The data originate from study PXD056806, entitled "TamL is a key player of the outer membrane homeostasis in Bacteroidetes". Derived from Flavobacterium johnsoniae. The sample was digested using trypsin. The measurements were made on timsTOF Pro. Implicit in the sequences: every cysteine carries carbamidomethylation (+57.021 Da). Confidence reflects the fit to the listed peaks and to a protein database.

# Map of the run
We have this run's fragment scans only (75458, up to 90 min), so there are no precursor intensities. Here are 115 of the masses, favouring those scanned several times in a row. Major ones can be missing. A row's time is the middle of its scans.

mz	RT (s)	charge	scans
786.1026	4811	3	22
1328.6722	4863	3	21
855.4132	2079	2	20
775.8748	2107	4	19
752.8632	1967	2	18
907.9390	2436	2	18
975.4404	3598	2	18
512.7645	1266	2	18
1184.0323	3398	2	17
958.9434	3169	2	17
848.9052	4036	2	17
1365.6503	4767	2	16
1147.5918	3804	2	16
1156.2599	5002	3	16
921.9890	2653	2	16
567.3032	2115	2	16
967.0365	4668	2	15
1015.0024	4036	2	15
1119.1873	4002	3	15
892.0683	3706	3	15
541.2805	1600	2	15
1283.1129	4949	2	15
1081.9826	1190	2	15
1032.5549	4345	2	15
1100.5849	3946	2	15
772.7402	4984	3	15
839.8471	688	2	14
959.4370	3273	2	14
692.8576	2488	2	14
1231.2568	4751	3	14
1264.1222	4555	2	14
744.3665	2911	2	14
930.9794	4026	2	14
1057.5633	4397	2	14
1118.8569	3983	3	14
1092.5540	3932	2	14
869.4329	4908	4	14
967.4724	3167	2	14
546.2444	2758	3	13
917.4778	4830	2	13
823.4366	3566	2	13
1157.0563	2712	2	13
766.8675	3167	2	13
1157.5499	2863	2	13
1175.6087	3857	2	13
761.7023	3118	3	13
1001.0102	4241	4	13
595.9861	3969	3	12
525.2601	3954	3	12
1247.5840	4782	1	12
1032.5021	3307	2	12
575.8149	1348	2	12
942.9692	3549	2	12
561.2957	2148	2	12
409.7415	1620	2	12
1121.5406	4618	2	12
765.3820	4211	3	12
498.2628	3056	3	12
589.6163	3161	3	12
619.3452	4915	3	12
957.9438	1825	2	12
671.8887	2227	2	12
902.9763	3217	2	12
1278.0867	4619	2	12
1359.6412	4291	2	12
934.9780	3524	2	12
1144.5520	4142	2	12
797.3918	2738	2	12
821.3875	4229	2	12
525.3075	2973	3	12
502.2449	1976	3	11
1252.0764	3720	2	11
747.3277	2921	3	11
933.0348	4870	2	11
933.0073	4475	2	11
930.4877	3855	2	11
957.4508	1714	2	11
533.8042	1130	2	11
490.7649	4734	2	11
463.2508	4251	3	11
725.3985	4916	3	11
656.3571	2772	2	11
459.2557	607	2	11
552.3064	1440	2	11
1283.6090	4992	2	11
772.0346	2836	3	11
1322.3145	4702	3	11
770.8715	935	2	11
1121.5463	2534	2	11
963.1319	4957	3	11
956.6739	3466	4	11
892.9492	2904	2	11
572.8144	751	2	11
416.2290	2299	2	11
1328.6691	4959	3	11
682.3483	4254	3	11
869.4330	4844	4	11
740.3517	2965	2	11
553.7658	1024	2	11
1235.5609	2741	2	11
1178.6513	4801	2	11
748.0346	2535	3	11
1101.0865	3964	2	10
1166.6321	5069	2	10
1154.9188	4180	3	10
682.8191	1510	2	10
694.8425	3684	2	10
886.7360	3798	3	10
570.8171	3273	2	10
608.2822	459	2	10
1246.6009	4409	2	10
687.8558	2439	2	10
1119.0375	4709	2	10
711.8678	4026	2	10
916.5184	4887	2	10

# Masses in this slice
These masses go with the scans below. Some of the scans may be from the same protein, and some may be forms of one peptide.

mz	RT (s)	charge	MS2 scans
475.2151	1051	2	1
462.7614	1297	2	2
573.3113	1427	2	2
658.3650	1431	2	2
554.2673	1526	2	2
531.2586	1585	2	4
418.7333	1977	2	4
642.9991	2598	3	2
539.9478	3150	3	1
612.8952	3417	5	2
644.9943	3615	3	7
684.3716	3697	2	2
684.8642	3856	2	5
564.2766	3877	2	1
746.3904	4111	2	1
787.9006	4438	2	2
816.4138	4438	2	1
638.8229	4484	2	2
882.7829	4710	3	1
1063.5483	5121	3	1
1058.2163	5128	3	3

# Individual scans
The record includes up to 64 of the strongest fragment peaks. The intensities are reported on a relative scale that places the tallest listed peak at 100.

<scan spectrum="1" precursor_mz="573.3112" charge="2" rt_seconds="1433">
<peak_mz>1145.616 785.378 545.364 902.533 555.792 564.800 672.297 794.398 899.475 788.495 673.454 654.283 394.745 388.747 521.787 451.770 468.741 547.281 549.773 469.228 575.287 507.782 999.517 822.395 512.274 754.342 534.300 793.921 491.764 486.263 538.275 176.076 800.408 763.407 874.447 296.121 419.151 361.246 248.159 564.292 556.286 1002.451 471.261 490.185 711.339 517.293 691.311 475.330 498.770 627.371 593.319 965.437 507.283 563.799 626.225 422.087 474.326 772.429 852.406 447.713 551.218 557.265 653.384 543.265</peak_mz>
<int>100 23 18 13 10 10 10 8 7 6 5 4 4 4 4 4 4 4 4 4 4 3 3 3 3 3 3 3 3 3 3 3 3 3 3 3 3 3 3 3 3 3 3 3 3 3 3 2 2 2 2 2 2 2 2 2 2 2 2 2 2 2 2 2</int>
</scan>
Peak assignments:
248.159: y2
361.246: y3
474.326: y4
545.364: y5
673.454: y6
788.495: y7
394.745: y7++
902.533: y8
451.770: y8++
672.297: b6
785.378: b7
999.517: b9
507.283: y9-H2O++
507.782: y9-NH3++
654.283: b6-H2O
564.800: p-NH3++
1145.616: p
Best candidate: NENDKALITK [high, 99%]
Protein: succinate dehydrogenase (SAMN05444388_109143, A0A1M5S6G5)

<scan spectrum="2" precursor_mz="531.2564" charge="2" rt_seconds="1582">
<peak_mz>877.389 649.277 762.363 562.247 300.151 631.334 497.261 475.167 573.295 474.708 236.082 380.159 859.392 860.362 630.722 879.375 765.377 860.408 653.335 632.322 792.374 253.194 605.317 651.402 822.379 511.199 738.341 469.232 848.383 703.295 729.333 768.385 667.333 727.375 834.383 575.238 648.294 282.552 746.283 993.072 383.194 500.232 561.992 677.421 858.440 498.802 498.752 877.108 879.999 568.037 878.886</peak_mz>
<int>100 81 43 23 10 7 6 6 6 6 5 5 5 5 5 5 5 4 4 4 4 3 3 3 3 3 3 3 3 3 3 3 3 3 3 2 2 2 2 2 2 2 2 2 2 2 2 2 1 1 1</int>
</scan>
Peak assignments:
562.247: y4
649.277: y5
762.363: y6
877.389: y7
860.362: y7-NH3
475.167: internal SEEE
Best candidate: AIDLSEEER [high, 99%]
Protein: succinate dehydrogenase (SAMN05444388_109143, A0A1M5S6G5)

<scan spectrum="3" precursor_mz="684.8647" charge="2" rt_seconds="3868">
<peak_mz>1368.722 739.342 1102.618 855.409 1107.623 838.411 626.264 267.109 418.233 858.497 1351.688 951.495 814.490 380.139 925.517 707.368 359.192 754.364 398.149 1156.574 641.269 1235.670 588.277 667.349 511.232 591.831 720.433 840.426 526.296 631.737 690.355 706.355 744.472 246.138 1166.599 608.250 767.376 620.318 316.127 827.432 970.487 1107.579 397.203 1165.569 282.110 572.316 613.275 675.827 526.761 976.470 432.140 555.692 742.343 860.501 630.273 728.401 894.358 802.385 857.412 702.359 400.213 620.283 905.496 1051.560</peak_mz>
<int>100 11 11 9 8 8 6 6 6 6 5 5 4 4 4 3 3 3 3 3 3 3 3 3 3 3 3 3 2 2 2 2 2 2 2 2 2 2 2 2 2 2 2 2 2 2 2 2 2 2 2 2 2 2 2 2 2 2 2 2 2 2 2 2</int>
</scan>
Peak assignments:
418.233: y4
858.497: y8
1102.618: y10
267.109: b2
398.149: b3
511.232: b4
626.264: b5
739.342: b6
838.411: b7
951.495: b8
400.213: y4-H2O
380.139: b3-H2O
608.250: b5-H2O
1368.722: p
Best candidate: HEMLDIVIVDGK [high, 98%]
Protein: succinate dehydrogenase (SAMN05444388_109143, A0A1M5S6G5) (or a close relative)

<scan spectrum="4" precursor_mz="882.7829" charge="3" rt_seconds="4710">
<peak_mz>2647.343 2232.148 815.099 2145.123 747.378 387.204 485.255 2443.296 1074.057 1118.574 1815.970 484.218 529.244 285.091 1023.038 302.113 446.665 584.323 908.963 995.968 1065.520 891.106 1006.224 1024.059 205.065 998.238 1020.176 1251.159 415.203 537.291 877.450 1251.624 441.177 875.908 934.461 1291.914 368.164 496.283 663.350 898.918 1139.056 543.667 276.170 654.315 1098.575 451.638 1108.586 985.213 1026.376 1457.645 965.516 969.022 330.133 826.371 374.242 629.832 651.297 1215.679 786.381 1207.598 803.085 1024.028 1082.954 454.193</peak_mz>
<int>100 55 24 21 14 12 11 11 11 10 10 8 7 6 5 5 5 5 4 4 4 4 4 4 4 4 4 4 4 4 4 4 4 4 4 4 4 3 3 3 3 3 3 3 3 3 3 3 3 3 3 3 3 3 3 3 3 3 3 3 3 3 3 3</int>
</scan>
Peak assignments:
374.242: y3
1815.970: y16
2145.123: y19
2232.148: y20
205.065: b2
415.203: b4
663.350: y12-H2O++
484.218: b5-H2O
654.315: b7-CH4SO
330.133: internal EAE
Best candidate: M[Oxidation]GPISTDLPEFVEAEKAVVDQINK [fairly high, 90%]
Protein: succinate dehydrogenase (SAMN05444388_109143, A0A1M5S6G5)

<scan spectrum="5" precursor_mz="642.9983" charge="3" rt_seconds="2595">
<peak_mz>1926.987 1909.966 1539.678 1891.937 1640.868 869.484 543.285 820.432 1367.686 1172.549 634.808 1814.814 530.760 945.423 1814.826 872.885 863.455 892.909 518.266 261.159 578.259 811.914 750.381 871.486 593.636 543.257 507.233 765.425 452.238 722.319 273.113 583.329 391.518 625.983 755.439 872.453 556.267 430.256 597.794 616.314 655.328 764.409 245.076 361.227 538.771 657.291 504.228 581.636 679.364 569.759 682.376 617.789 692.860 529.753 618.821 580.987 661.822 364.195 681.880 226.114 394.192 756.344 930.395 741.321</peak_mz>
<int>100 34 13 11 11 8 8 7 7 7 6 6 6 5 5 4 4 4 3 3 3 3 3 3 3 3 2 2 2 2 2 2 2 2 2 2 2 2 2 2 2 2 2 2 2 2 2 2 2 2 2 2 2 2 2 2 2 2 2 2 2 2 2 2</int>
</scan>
Peak assignments:
261.159: y2
543.285: y5
755.439: y7
869.484: y8
681.880: y12++
820.432: y14++
945.423: b7
529.753: b8++
1172.549: b9
692.860: b11++
811.914: y14-NH3++
578.259: b9-NH3++
634.808: b10-NH3++
1367.686: b11-NH3
1926.987: p
682.376: y12++ M+1
Best candidate: WTNYKDHINLVNPANK [fairly high, 90%]
Protein: succinate dehydrogenase (SAMN05444388_109143, A0A1M5S6G5)

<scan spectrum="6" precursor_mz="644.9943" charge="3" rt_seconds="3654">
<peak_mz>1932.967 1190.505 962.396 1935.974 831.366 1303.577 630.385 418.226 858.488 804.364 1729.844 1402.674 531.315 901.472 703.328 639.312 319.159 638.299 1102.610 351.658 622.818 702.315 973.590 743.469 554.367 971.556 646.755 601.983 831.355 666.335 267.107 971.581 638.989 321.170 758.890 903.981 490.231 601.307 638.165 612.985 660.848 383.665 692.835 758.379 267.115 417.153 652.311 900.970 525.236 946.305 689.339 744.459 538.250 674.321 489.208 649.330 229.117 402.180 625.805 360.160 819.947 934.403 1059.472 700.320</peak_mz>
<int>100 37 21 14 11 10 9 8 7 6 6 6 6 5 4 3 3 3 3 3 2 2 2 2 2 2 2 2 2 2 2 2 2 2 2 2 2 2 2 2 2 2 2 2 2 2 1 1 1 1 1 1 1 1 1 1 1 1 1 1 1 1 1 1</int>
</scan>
Relative to scan 3, this peptide measures about 564.25 Da heavier. The peaks in common include that scan's y4, y8 and y10. Shifted by that mass: that scan's b2 to 831.355 (b6 here), b3 to 962.396 (b7 here), b5 to 1190.505 (b9 here), b6 to 1303.577 (b10 here), b7 to 1402.674 (b11 here).
Peak assignments:
319.159: y3
418.226: y4
531.315: y5
630.385: y6
743.469: y7
858.488: y8
971.581: y9
1102.610: y10
819.947: y14++
901.472: y15++
702.315: b5
351.658: b5++
831.355: b6
962.396: b7
538.250: b8++
1190.505: b9
1303.577: b10
652.311: b10++
1402.674: b11
758.379: b12++
1729.844: b14
692.835: b11-H2O++
267.115: a2
674.321: a5
934.403: a7
638.989: p-H2O+++
639.312: p-NH3+++
1932.967: p
229.117: internal LD
267.107: internal HE
360.160: internal MLD
Best candidate: MYNRHEMLDIVIVDGK [high, 99%]
Protein: succinate dehydrogenase (SAMN05444388_109143, A0A1M5S6G5) (or a close relative)

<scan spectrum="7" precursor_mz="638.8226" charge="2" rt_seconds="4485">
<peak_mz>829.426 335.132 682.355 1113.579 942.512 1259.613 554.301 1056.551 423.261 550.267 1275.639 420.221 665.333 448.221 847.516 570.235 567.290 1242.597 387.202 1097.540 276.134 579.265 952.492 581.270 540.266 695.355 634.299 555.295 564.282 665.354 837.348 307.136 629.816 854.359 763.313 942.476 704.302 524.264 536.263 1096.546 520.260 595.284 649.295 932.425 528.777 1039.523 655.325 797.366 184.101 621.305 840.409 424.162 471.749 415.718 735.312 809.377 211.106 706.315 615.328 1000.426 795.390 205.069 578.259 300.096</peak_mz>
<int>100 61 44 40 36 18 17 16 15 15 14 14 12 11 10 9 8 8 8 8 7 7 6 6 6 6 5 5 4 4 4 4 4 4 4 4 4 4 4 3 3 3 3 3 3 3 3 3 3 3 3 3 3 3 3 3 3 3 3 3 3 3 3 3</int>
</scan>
Peak assignments:
423.261: y3
554.301: y4
682.355: y5
829.426: y6
942.512: y7
1056.551: y8
528.777: y8++
1113.579: y9
335.132: b3
448.221: b4
595.284: b5
665.333: y5-NH3
1039.523: y8-NH3
520.260: y8-NH3++
1096.546: y9-NH3
578.259: b5-NH3
706.315: b6-NH3
837.348: b7-NH3
1000.426: b8-NH3
307.136: a3
420.221: a4
567.290: a5
629.816: p-H2O++
276.134: internal FQ
570.235: internal FQMY
Best candidate: YGNLFQMYLK [high, 99%]
Protein: succinate dehydrogenase (SAMN05444388_109143, A0A1M5S6G5)

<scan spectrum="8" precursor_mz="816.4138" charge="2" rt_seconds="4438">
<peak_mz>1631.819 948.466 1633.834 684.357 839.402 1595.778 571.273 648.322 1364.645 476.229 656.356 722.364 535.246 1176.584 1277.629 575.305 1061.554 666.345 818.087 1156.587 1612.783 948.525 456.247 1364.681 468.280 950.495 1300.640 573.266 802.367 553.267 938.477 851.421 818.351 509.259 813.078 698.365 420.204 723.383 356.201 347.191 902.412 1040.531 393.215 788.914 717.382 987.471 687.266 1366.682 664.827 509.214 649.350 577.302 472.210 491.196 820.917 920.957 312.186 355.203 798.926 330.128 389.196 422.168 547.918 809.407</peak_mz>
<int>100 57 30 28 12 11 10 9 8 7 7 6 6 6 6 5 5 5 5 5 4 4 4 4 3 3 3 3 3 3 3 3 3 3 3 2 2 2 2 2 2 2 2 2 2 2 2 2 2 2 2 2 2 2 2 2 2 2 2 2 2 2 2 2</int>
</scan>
Peak assignments:
347.191: y3
476.229: y4
575.305: y5
722.364: y6
851.421: y7
948.466: y8
1061.554: y9
1176.584: y10
1277.629: y11
1364.645: y12
355.203: b4
456.247: b5
571.273: b6
684.357: b7
1156.587: b11
553.267: b6-H2O
666.345: b7-H2O
1631.819: p
330.128: internal EAE
Best candidate: GPISTDLPEFVEAEK [high, 99%]
Protein: succinate dehydrogenase (SAMN05444388_109143, A0A1M5S6G5)

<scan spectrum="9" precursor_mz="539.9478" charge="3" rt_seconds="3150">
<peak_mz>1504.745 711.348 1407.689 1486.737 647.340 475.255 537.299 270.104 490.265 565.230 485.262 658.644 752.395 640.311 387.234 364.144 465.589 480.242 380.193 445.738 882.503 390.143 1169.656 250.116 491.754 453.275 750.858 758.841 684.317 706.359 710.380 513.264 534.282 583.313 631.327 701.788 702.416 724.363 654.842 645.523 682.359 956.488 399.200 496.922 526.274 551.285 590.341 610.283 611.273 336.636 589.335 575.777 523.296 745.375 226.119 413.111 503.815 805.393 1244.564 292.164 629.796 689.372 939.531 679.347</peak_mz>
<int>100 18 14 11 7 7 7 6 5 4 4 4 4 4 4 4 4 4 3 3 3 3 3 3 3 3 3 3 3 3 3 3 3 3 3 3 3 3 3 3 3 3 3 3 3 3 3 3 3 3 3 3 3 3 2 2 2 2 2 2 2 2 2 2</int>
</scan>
Peak assignments:
711.348: y5
513.264: y8++
1407.689: y12
1504.745: y13
480.242: b5
654.842: b12++
292.164: y2-H2O
1486.737: y13-H2O
647.340: b7-NH3
445.738: b9-NH3++
534.282: p-NH3+++
551.285: internal PN[Deamidated]GPIA
Best candidate: IPN[Deamidated]GPIADKWTNYK [very low, 30%] or other [medium, 70%]
Protein: succinate dehydrogenase (SAMN05444388_109143, A0A1M5S6G5), if the peptide is right

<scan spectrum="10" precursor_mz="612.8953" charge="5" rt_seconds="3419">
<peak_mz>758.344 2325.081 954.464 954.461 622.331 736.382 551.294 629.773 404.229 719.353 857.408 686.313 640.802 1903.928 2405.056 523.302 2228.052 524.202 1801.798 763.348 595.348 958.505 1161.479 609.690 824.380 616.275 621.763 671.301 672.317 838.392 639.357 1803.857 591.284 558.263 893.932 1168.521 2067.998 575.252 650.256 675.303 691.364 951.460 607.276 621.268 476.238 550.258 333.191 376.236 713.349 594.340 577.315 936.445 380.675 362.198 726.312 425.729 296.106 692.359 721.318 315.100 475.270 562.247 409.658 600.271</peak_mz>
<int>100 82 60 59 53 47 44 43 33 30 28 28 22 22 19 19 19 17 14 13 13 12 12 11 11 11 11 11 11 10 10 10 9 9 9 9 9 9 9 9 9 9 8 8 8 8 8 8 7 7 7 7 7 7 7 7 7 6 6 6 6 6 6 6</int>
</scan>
Peak assignments:
362.198: y3
671.301: y6
758.344: y7
857.408: y8
954.464: y9
713.349: y13++
1803.857: y16
2067.998: y18
2228.052: y19
2325.081: y20
404.229: b4
551.294: b5
622.331: b6
736.382: b7
936.445: y9-H2O
893.932: y16-NH3++
719.353: b7-NH3
376.236: a4
523.302: a5
594.340: a6
650.256: internal PCYTQ
763.348: internal PCYTQI
Best candidate: KGAFFANPCYTQIHPTCIPVSGDHQSK [high, 99%]
Protein: succinate dehydrogenase (SAMN05444388_109143, A0A1M5S6G5)

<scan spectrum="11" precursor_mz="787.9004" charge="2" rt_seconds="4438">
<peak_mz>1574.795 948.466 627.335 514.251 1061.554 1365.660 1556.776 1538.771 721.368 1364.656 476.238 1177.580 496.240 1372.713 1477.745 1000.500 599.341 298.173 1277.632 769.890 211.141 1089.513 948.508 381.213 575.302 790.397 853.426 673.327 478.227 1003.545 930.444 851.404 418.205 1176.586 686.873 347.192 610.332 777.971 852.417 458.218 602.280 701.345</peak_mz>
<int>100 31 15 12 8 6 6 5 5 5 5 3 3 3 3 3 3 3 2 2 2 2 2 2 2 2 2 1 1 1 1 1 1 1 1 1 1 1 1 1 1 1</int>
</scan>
Compared with scan 8, the neutral mass is about 57.03 Da lighter. The peaks in common include that scan's y4, y5, y7, y8, y9, y10, y11 and y12. Shifted by that mass: that scan's b4 to 298.173 (b3 here), b6 to 514.251 (b5 here), b7 to 627.335 (b6 here).
Peak assignments:
347.192: y3
476.238: y4
575.302: y5
851.404: y7
948.466: y8
1061.554: y9
1176.586: y10
1277.632: y11
1364.656: y12
1477.745: y13
211.141: b2
298.173: b3
514.251: b5
627.335: b6
853.426: b8
1000.500: b9
458.218: y4-H2O
930.444: y8-H2O
381.213: b4-H2O
496.240: b5-H2O
599.341: a6
1574.795: p
602.280: internal PEFVE
1365.660: y12 M+1
Best candidate: PISTDLPEFVEAEK [high, 99%]
Protein: succinate dehydrogenase (SAMN05444388_109143, A0A1M5S6G5)

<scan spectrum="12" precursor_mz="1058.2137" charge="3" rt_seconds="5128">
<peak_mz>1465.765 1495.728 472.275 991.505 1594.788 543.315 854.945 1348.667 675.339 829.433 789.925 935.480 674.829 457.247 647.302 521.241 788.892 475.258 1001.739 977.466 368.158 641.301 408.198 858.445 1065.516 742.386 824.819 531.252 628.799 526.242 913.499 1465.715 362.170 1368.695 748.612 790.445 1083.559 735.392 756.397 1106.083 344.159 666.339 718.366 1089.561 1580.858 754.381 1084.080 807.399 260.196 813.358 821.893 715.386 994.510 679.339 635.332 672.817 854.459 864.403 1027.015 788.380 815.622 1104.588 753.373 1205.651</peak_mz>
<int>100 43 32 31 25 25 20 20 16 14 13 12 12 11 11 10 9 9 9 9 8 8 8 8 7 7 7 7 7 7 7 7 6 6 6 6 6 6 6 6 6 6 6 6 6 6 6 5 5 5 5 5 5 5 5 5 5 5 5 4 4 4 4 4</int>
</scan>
Peak assignments:
260.196: y2
472.275: y4
543.315: y5
991.505: y9
1104.588: y10
1205.651: y11
1368.695: y12
1465.765: y13
789.925: y14++
994.510: y17++
829.433: b9
1348.667: b14
1495.728: b15
1594.788: b16
754.381: b8-H2O
344.159: internal PYT-H2O
362.170: internal PYT
368.158: internal GYF
475.258: internal LPYT
647.302: internal PYTIGD
Best candidate: LGASALMQGLADGYFVLPYTIGDYLAPDIK [fairly high, 90%]
Protein: succinate dehydrogenase (SAMN05444388_109143, A0A1M5S6G5)

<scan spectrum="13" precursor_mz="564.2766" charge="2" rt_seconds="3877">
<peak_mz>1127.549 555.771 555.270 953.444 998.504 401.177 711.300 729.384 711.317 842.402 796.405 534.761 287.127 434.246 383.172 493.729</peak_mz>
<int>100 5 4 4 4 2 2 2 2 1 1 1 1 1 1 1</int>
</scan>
Peak assignments:
842.402: y6
998.504: y7
401.177: b3
555.270: p-H2O++
1127.549: p
555.771: p-H2O++ M+1
Best candidate: ERDYFLER [high, 98%]
Protein: succinate dehydrogenase (SAMN05444388_109143, A0A1M5S6G5)

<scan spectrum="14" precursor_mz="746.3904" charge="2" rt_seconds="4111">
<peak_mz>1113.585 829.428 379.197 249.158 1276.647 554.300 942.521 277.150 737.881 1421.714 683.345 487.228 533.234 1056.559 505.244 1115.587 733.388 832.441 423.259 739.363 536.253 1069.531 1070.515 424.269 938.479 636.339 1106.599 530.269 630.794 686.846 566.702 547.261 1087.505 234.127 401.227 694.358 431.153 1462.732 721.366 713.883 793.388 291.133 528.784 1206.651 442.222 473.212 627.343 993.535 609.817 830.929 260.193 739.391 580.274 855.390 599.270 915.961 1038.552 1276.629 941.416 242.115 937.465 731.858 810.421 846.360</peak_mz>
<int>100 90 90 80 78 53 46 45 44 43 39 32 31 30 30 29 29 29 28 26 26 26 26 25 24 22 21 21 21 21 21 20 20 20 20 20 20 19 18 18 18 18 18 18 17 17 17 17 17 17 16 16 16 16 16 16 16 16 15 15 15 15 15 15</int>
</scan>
Relative to scan 7, the neutral mass is about 215.14 Da heavier. Shared peaks include scan 7's y3, y4, y6, y7, y8, y8++ and y9. Shifted by that mass: scan 7's b5 to 810.421 (b7 here).
Peak assignments:
260.193: y2
423.259: y3
554.300: y4
829.428: y6
942.521: y7
1056.559: y8
528.784: y8++
1113.585: y9
1276.647: y10
379.197: b3
810.421: b7
938.479: b8
1069.531: b9
694.358: y11-NH3++
533.234: b5-NH3
793.388: b7-NH3
737.881: p-NH3++
536.253: internal QMYL
Best candidate: SKYGNLFQMYLK [high, 99%]
Protein: succinate dehydrogenase (SAMN05444388_109143, A0A1M5S6G5)

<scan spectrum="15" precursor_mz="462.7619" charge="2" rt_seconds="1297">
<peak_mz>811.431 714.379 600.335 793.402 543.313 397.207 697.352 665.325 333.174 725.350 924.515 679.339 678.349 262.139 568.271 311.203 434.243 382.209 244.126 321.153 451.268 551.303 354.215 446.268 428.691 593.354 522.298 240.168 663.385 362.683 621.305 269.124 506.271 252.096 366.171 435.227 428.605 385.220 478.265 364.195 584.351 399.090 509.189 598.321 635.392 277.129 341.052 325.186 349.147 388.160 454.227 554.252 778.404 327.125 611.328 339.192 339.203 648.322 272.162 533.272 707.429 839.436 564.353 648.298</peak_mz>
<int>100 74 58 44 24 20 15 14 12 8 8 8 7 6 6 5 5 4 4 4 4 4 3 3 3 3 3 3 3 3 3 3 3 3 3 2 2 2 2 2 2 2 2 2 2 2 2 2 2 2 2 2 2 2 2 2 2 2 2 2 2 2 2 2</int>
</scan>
Peak assignments:
262.139: y2
333.174: y3
446.268: y4
543.313: y5
272.162: y5++
600.335: y6
714.379: y7
811.431: y8
325.186: b3
382.209: b4
663.385: b7
778.404: b8
244.126: y2-H2O
697.352: y7-NH3
364.195: b4-H2O
354.215: a4
635.392: a7
924.515: p
269.124: internal PNG
339.203: internal GPIA
397.207: internal PIAD
Best candidate: IPNGPIADK [high, 99%]
Protein: succinate dehydrogenase (SAMN05444388_109143, A0A1M5S6G5)

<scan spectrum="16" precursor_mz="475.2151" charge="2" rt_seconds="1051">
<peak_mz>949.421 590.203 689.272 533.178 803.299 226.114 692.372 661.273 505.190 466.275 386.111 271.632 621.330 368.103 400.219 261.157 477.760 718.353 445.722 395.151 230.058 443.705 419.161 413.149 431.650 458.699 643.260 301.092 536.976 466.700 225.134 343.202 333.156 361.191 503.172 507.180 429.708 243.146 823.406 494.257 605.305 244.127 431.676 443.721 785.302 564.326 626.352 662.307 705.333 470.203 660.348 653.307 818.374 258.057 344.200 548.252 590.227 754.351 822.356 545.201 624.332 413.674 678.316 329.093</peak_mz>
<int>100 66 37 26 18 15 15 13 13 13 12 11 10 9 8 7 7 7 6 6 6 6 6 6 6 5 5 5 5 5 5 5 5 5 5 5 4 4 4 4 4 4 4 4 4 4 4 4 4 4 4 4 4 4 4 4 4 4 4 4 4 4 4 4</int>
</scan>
Peak assignments:
261.157: y2
621.330: y6
692.372: y7
258.057: b2
329.093: b3
386.111: b4
533.178: b5
590.203: b6
689.272: b7
803.299: b8
243.146: y2-H2O
244.127: y2-NH3
343.202: y3-NH3
400.219: y4-NH3
368.103: b4-H2O
785.302: b8-H2O
230.058: a2
301.092: a3
505.190: a5
661.273: a7
466.700: p-NH3++
949.421: p
333.156: internal AGFG
Best candidate: CD[Dehydrated]AGFGVNK [fairly high, 90%]
Protein: succinate dehydrogenase (SAMN05444388_109143, A0A1M5S6G5)

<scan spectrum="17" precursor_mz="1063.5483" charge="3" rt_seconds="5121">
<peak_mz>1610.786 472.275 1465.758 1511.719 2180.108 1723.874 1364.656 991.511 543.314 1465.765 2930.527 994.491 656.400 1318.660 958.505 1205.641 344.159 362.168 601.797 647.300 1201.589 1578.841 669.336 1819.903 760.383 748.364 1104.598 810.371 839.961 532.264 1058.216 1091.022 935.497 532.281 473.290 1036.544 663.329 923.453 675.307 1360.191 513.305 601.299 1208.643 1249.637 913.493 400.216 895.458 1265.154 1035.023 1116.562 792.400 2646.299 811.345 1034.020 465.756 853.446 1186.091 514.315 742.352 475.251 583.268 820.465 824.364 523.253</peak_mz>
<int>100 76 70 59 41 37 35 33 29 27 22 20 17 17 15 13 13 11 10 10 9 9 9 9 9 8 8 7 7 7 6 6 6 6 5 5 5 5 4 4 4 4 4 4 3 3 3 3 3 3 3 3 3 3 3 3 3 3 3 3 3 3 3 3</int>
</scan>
Compared with scan 12, the neutral mass is about 16.00 Da heavier. Recurring here: scan 12's y4, y5, y9, y10, y11 and y13. Moved by the same mass: that scan's b14 to 1364.656, b15 to 1511.719, b16 to 1610.786.
Peak assignments:
472.275: y4
543.314: y5
656.400: y6
991.511: y9
1104.598: y10
1205.641: y11
1465.758: y13
1578.841: y14
1265.154: y23++
400.216: b5
513.305: b6
958.505: b10
1201.589: b13
1364.656: b14
1511.719: b15
1610.786: b16
1723.874: b17
2646.299: b25
2180.108: b21-H2O
344.159: internal PYT-H2O
362.168: internal PYT
532.281: internal PYTIG
647.300: internal PYTIGD
Best candidate: LGASALM[Oxidation]QGLADGYFVLPYTIGDYLAPDIK [high, 99%]
Protein: succinate dehydrogenase (SAMN05444388_109143, A0A1M5S6G5)

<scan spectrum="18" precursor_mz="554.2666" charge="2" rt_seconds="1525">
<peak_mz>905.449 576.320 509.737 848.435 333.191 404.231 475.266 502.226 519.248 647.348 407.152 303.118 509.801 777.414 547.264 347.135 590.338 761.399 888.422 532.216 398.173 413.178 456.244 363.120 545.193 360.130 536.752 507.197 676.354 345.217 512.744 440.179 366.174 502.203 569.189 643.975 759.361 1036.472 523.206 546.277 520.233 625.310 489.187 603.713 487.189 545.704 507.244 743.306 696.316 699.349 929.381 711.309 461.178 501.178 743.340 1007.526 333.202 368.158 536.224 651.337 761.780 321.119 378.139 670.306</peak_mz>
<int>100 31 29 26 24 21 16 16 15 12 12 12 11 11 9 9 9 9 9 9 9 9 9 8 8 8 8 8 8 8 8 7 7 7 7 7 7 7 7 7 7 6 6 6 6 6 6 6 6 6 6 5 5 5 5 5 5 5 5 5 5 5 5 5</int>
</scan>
Peak assignments:
333.191: y2
404.231: y3
475.266: y4
576.320: y5
647.348: y6
761.399: y7
848.435: y8
905.449: y9
1036.472: y10
347.135: b4
461.178: b5
532.216: b6
888.422: y9-NH3
509.737: y10-H2O++
Best candidate: AMGSNATAAWK [high, 99%]
Protein: succinate dehydrogenase (SAMN05444388_109143, A0A1M5S6G5)

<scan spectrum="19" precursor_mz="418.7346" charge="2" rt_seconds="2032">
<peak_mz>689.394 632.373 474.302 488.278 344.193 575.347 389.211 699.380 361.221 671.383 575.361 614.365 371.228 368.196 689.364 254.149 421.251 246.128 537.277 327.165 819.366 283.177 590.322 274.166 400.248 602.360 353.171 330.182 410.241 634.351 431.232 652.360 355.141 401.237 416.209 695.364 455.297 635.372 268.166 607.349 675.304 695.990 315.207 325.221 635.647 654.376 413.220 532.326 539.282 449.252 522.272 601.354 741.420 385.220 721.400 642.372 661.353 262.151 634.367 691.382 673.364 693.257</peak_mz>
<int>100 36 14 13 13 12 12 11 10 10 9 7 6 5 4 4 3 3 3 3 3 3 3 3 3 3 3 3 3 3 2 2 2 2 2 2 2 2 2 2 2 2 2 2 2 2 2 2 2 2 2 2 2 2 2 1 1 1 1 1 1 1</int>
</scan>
Peak assignments:
262.151: y2
361.221: y3
474.302: y4
575.347: y5
632.373: y6
689.394: y7
344.193: y3-NH3
614.365: y6-H2O
671.383: y7-H2O
371.228: internal GTLV
401.237: internal TLVS
Best candidate: FGGTLVSR [high, 99%]
Protein: succinate dehydrogenase (SAMN05444388_109143, A0A1M5S6G5)

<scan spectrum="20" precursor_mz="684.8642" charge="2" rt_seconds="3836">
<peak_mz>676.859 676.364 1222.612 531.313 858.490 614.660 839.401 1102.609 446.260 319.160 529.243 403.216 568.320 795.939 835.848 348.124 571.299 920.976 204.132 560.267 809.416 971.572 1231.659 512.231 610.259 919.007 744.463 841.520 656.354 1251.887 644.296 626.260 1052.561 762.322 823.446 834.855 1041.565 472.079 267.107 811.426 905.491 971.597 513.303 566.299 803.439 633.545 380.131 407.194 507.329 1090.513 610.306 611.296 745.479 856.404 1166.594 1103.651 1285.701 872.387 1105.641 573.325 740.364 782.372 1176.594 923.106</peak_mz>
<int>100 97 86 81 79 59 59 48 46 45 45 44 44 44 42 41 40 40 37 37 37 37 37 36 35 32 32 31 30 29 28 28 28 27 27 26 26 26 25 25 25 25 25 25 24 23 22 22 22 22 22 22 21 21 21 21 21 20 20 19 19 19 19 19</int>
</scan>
The same precursor as scan 3. Shared peaks include scan 3's b2, b5, y8 and y10.
Peak assignments:
204.132: y2
319.160: y3
531.313: y5
858.490: y8
971.572: y9
1102.609: y10
1231.659: y11
267.107: b2
626.260: b5
1222.612: b11
513.303: y5-H2O
Best candidate: HEMLDIVIVDGK [fairly high, 85%] or other [very low, 15%]
Protein: succinate dehydrogenase (SAMN05444388_109143, A0A1M5S6G5) (or a close relative)

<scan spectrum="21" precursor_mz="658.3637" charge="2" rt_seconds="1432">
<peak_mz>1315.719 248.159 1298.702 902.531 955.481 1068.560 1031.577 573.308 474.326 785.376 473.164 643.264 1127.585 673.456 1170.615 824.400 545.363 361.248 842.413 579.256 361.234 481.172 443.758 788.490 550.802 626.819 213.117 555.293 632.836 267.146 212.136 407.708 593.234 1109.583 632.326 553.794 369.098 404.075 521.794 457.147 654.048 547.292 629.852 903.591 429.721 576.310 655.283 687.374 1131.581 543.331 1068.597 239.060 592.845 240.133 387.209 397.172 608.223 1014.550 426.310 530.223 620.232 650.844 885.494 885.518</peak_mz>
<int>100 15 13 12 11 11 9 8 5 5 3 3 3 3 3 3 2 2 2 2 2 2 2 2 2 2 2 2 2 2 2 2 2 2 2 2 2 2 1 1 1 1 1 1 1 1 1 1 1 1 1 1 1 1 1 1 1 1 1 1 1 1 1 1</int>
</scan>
Against scan 1, this peptide measures about 170.11 Da heavier. The peaks in common include scan 1's y2, y3, y4, y5, y6, y7 and y8. Moved by the same mass: scan 1's b7 to 955.481 (b9 here).
Peak assignments:
248.159: y2
361.248: y3
474.326: y4
545.363: y5
673.456: y6
788.490: y7
902.531: y8
1031.577: y9
573.308: y10++
629.852: y11++
643.264: b6
955.481: b9
1068.560: b10
885.494: y8-NH3
1014.550: y9-NH3
1127.585: y10-H2O
267.146: b3-H2O
397.172: b4-NH3
824.400: b8-H2O
576.310: b11-H2O++
1315.719: p
473.164: internal NEND
Best candidate: GLNENDKALITK [high, 99%]
Protein: succinate dehydrogenase (SAMN05444388_109143, A0A1M5S6G5)

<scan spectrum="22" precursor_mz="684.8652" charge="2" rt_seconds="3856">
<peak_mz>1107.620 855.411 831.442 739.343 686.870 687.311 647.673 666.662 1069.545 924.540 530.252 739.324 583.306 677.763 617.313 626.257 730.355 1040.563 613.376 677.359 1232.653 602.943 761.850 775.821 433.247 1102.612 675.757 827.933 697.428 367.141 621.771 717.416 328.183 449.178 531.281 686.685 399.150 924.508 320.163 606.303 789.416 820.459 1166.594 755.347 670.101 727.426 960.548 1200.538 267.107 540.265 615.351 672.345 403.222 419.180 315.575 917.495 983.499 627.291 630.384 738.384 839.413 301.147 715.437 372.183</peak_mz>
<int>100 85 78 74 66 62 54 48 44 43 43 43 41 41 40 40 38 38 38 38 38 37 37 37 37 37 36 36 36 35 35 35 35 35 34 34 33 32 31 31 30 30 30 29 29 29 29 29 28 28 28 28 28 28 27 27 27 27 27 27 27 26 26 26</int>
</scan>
Peak assignments: no assignments
Best candidate: unassigned

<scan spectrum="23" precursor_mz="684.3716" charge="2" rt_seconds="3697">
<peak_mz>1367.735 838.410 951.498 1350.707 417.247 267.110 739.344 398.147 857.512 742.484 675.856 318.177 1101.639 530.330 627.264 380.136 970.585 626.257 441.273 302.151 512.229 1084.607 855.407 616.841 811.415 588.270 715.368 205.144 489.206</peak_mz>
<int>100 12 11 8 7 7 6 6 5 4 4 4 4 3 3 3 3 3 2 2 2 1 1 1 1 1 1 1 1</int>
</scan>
Peak assignments:
318.177: y3
417.247: y4
530.330: y5
742.484: y7
857.512: y8
970.585: y9
1101.639: y10
267.110: b2
398.147: b3
626.257: b5
739.344: b6
838.410: b7
951.498: b8
1084.607: y10-NH3
380.136: b3-H2O
675.856: p-NH3++
1367.735: p
441.273: internal LDIV
Best candidate: HEMLDIVIVNGK [high, 99%]
Protein: succinate dehydrogenase (SAMN05444388_109143, A0A1M5S6G5)

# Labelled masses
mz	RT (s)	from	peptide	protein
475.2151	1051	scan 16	CD[Dehydrated]AGFGVNK	succinate dehydrogenase (A0A1M5S6G5)
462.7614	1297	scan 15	IPNGPIADK	succinate dehydrogenase (A0A1M5S6G5)
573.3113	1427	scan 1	NENDKALITK	succinate dehydrogenase (A0A1M5S6G5)
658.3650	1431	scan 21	GLNENDKALITK	succinate dehydrogenase (A0A1M5S6G5)
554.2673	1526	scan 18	AMGSNATAAWK	succinate dehydrogenase (A0A1M5S6G5)
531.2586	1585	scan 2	AIDLSEEER	succinate dehydrogenase (A0A1M5S6G5)
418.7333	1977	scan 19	FGGTLVSR	succinate dehydrogenase (A0A1M5S6G5)
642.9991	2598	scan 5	WTNYKDHINLVNPANK	succinate dehydrogenase (A0A1M5S6G5)
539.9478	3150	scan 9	IPN[Deamidated]GPIADKWTNYK (only a guess)	succinate dehydrogenase (A0A1M5S6G5), if the peptide is right
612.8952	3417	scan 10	KGAFFANPCYTQIHPTCIPVSGDHQSK	succinate dehydrogenase (A0A1M5S6G5)
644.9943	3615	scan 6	MYNRHEMLDIVIVDGK	succinate dehydrogenase (A0A1M5S6G5) (or a close relative)
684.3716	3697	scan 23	HEMLDIVIVNGK	succinate dehydrogenase (A0A1M5S6G5)
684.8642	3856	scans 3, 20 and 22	HEMLDIVIVDGK	succinate dehydrogenase (A0A1M5S6G5) (or a close relative)
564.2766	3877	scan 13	ERDYFLER	succinate dehydrogenase (A0A1M5S6G5)
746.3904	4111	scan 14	SKYGNLFQMYLK	succinate dehydrogenase (A0A1M5S6G5)
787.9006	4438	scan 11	PISTDLPEFVEAEK	succinate dehydrogenase (A0A1M5S6G5)
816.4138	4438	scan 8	GPISTDLPEFVEAEK	succinate dehydrogenase (A0A1M5S6G5)
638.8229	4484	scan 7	YGNLFQMYLK	succinate dehydrogenase (A0A1M5S6G5)
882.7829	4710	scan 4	M[Oxidation]GPISTDLPEFVEAEKAVVDQINK	succinate dehydrogenase (A0A1M5S6G5)
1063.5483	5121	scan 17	LGASALM[Oxidation]QGLADGYFVLPYTIGDYLAPDIK	succinate dehydrogenase (A0A1M5S6G5)
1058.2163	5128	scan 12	LGASALMQGLADGYFVLPYTIGDYLAPDIK	succinate dehydrogenase (A0A1M5S6G5)

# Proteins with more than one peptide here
- Scans 1, 2, 3, 4, 5, 6, 7, 8, 10, 11, 12, 13, 14, 15, 16, 17, 18, 19, 20, 21 and 23: 19 peptides of succinate dehydrogenase (SAMN05444388_109143, A0A1M5S6G5). These scans cover residues 7-31, 147-154, 185-200, 239-249, 253-279, 312-326, 348-356, 381-392, 400-411 and 464-517 of its 666 residues. 2 of the peptides could also come from a close relative. Scan 9 may belong here too.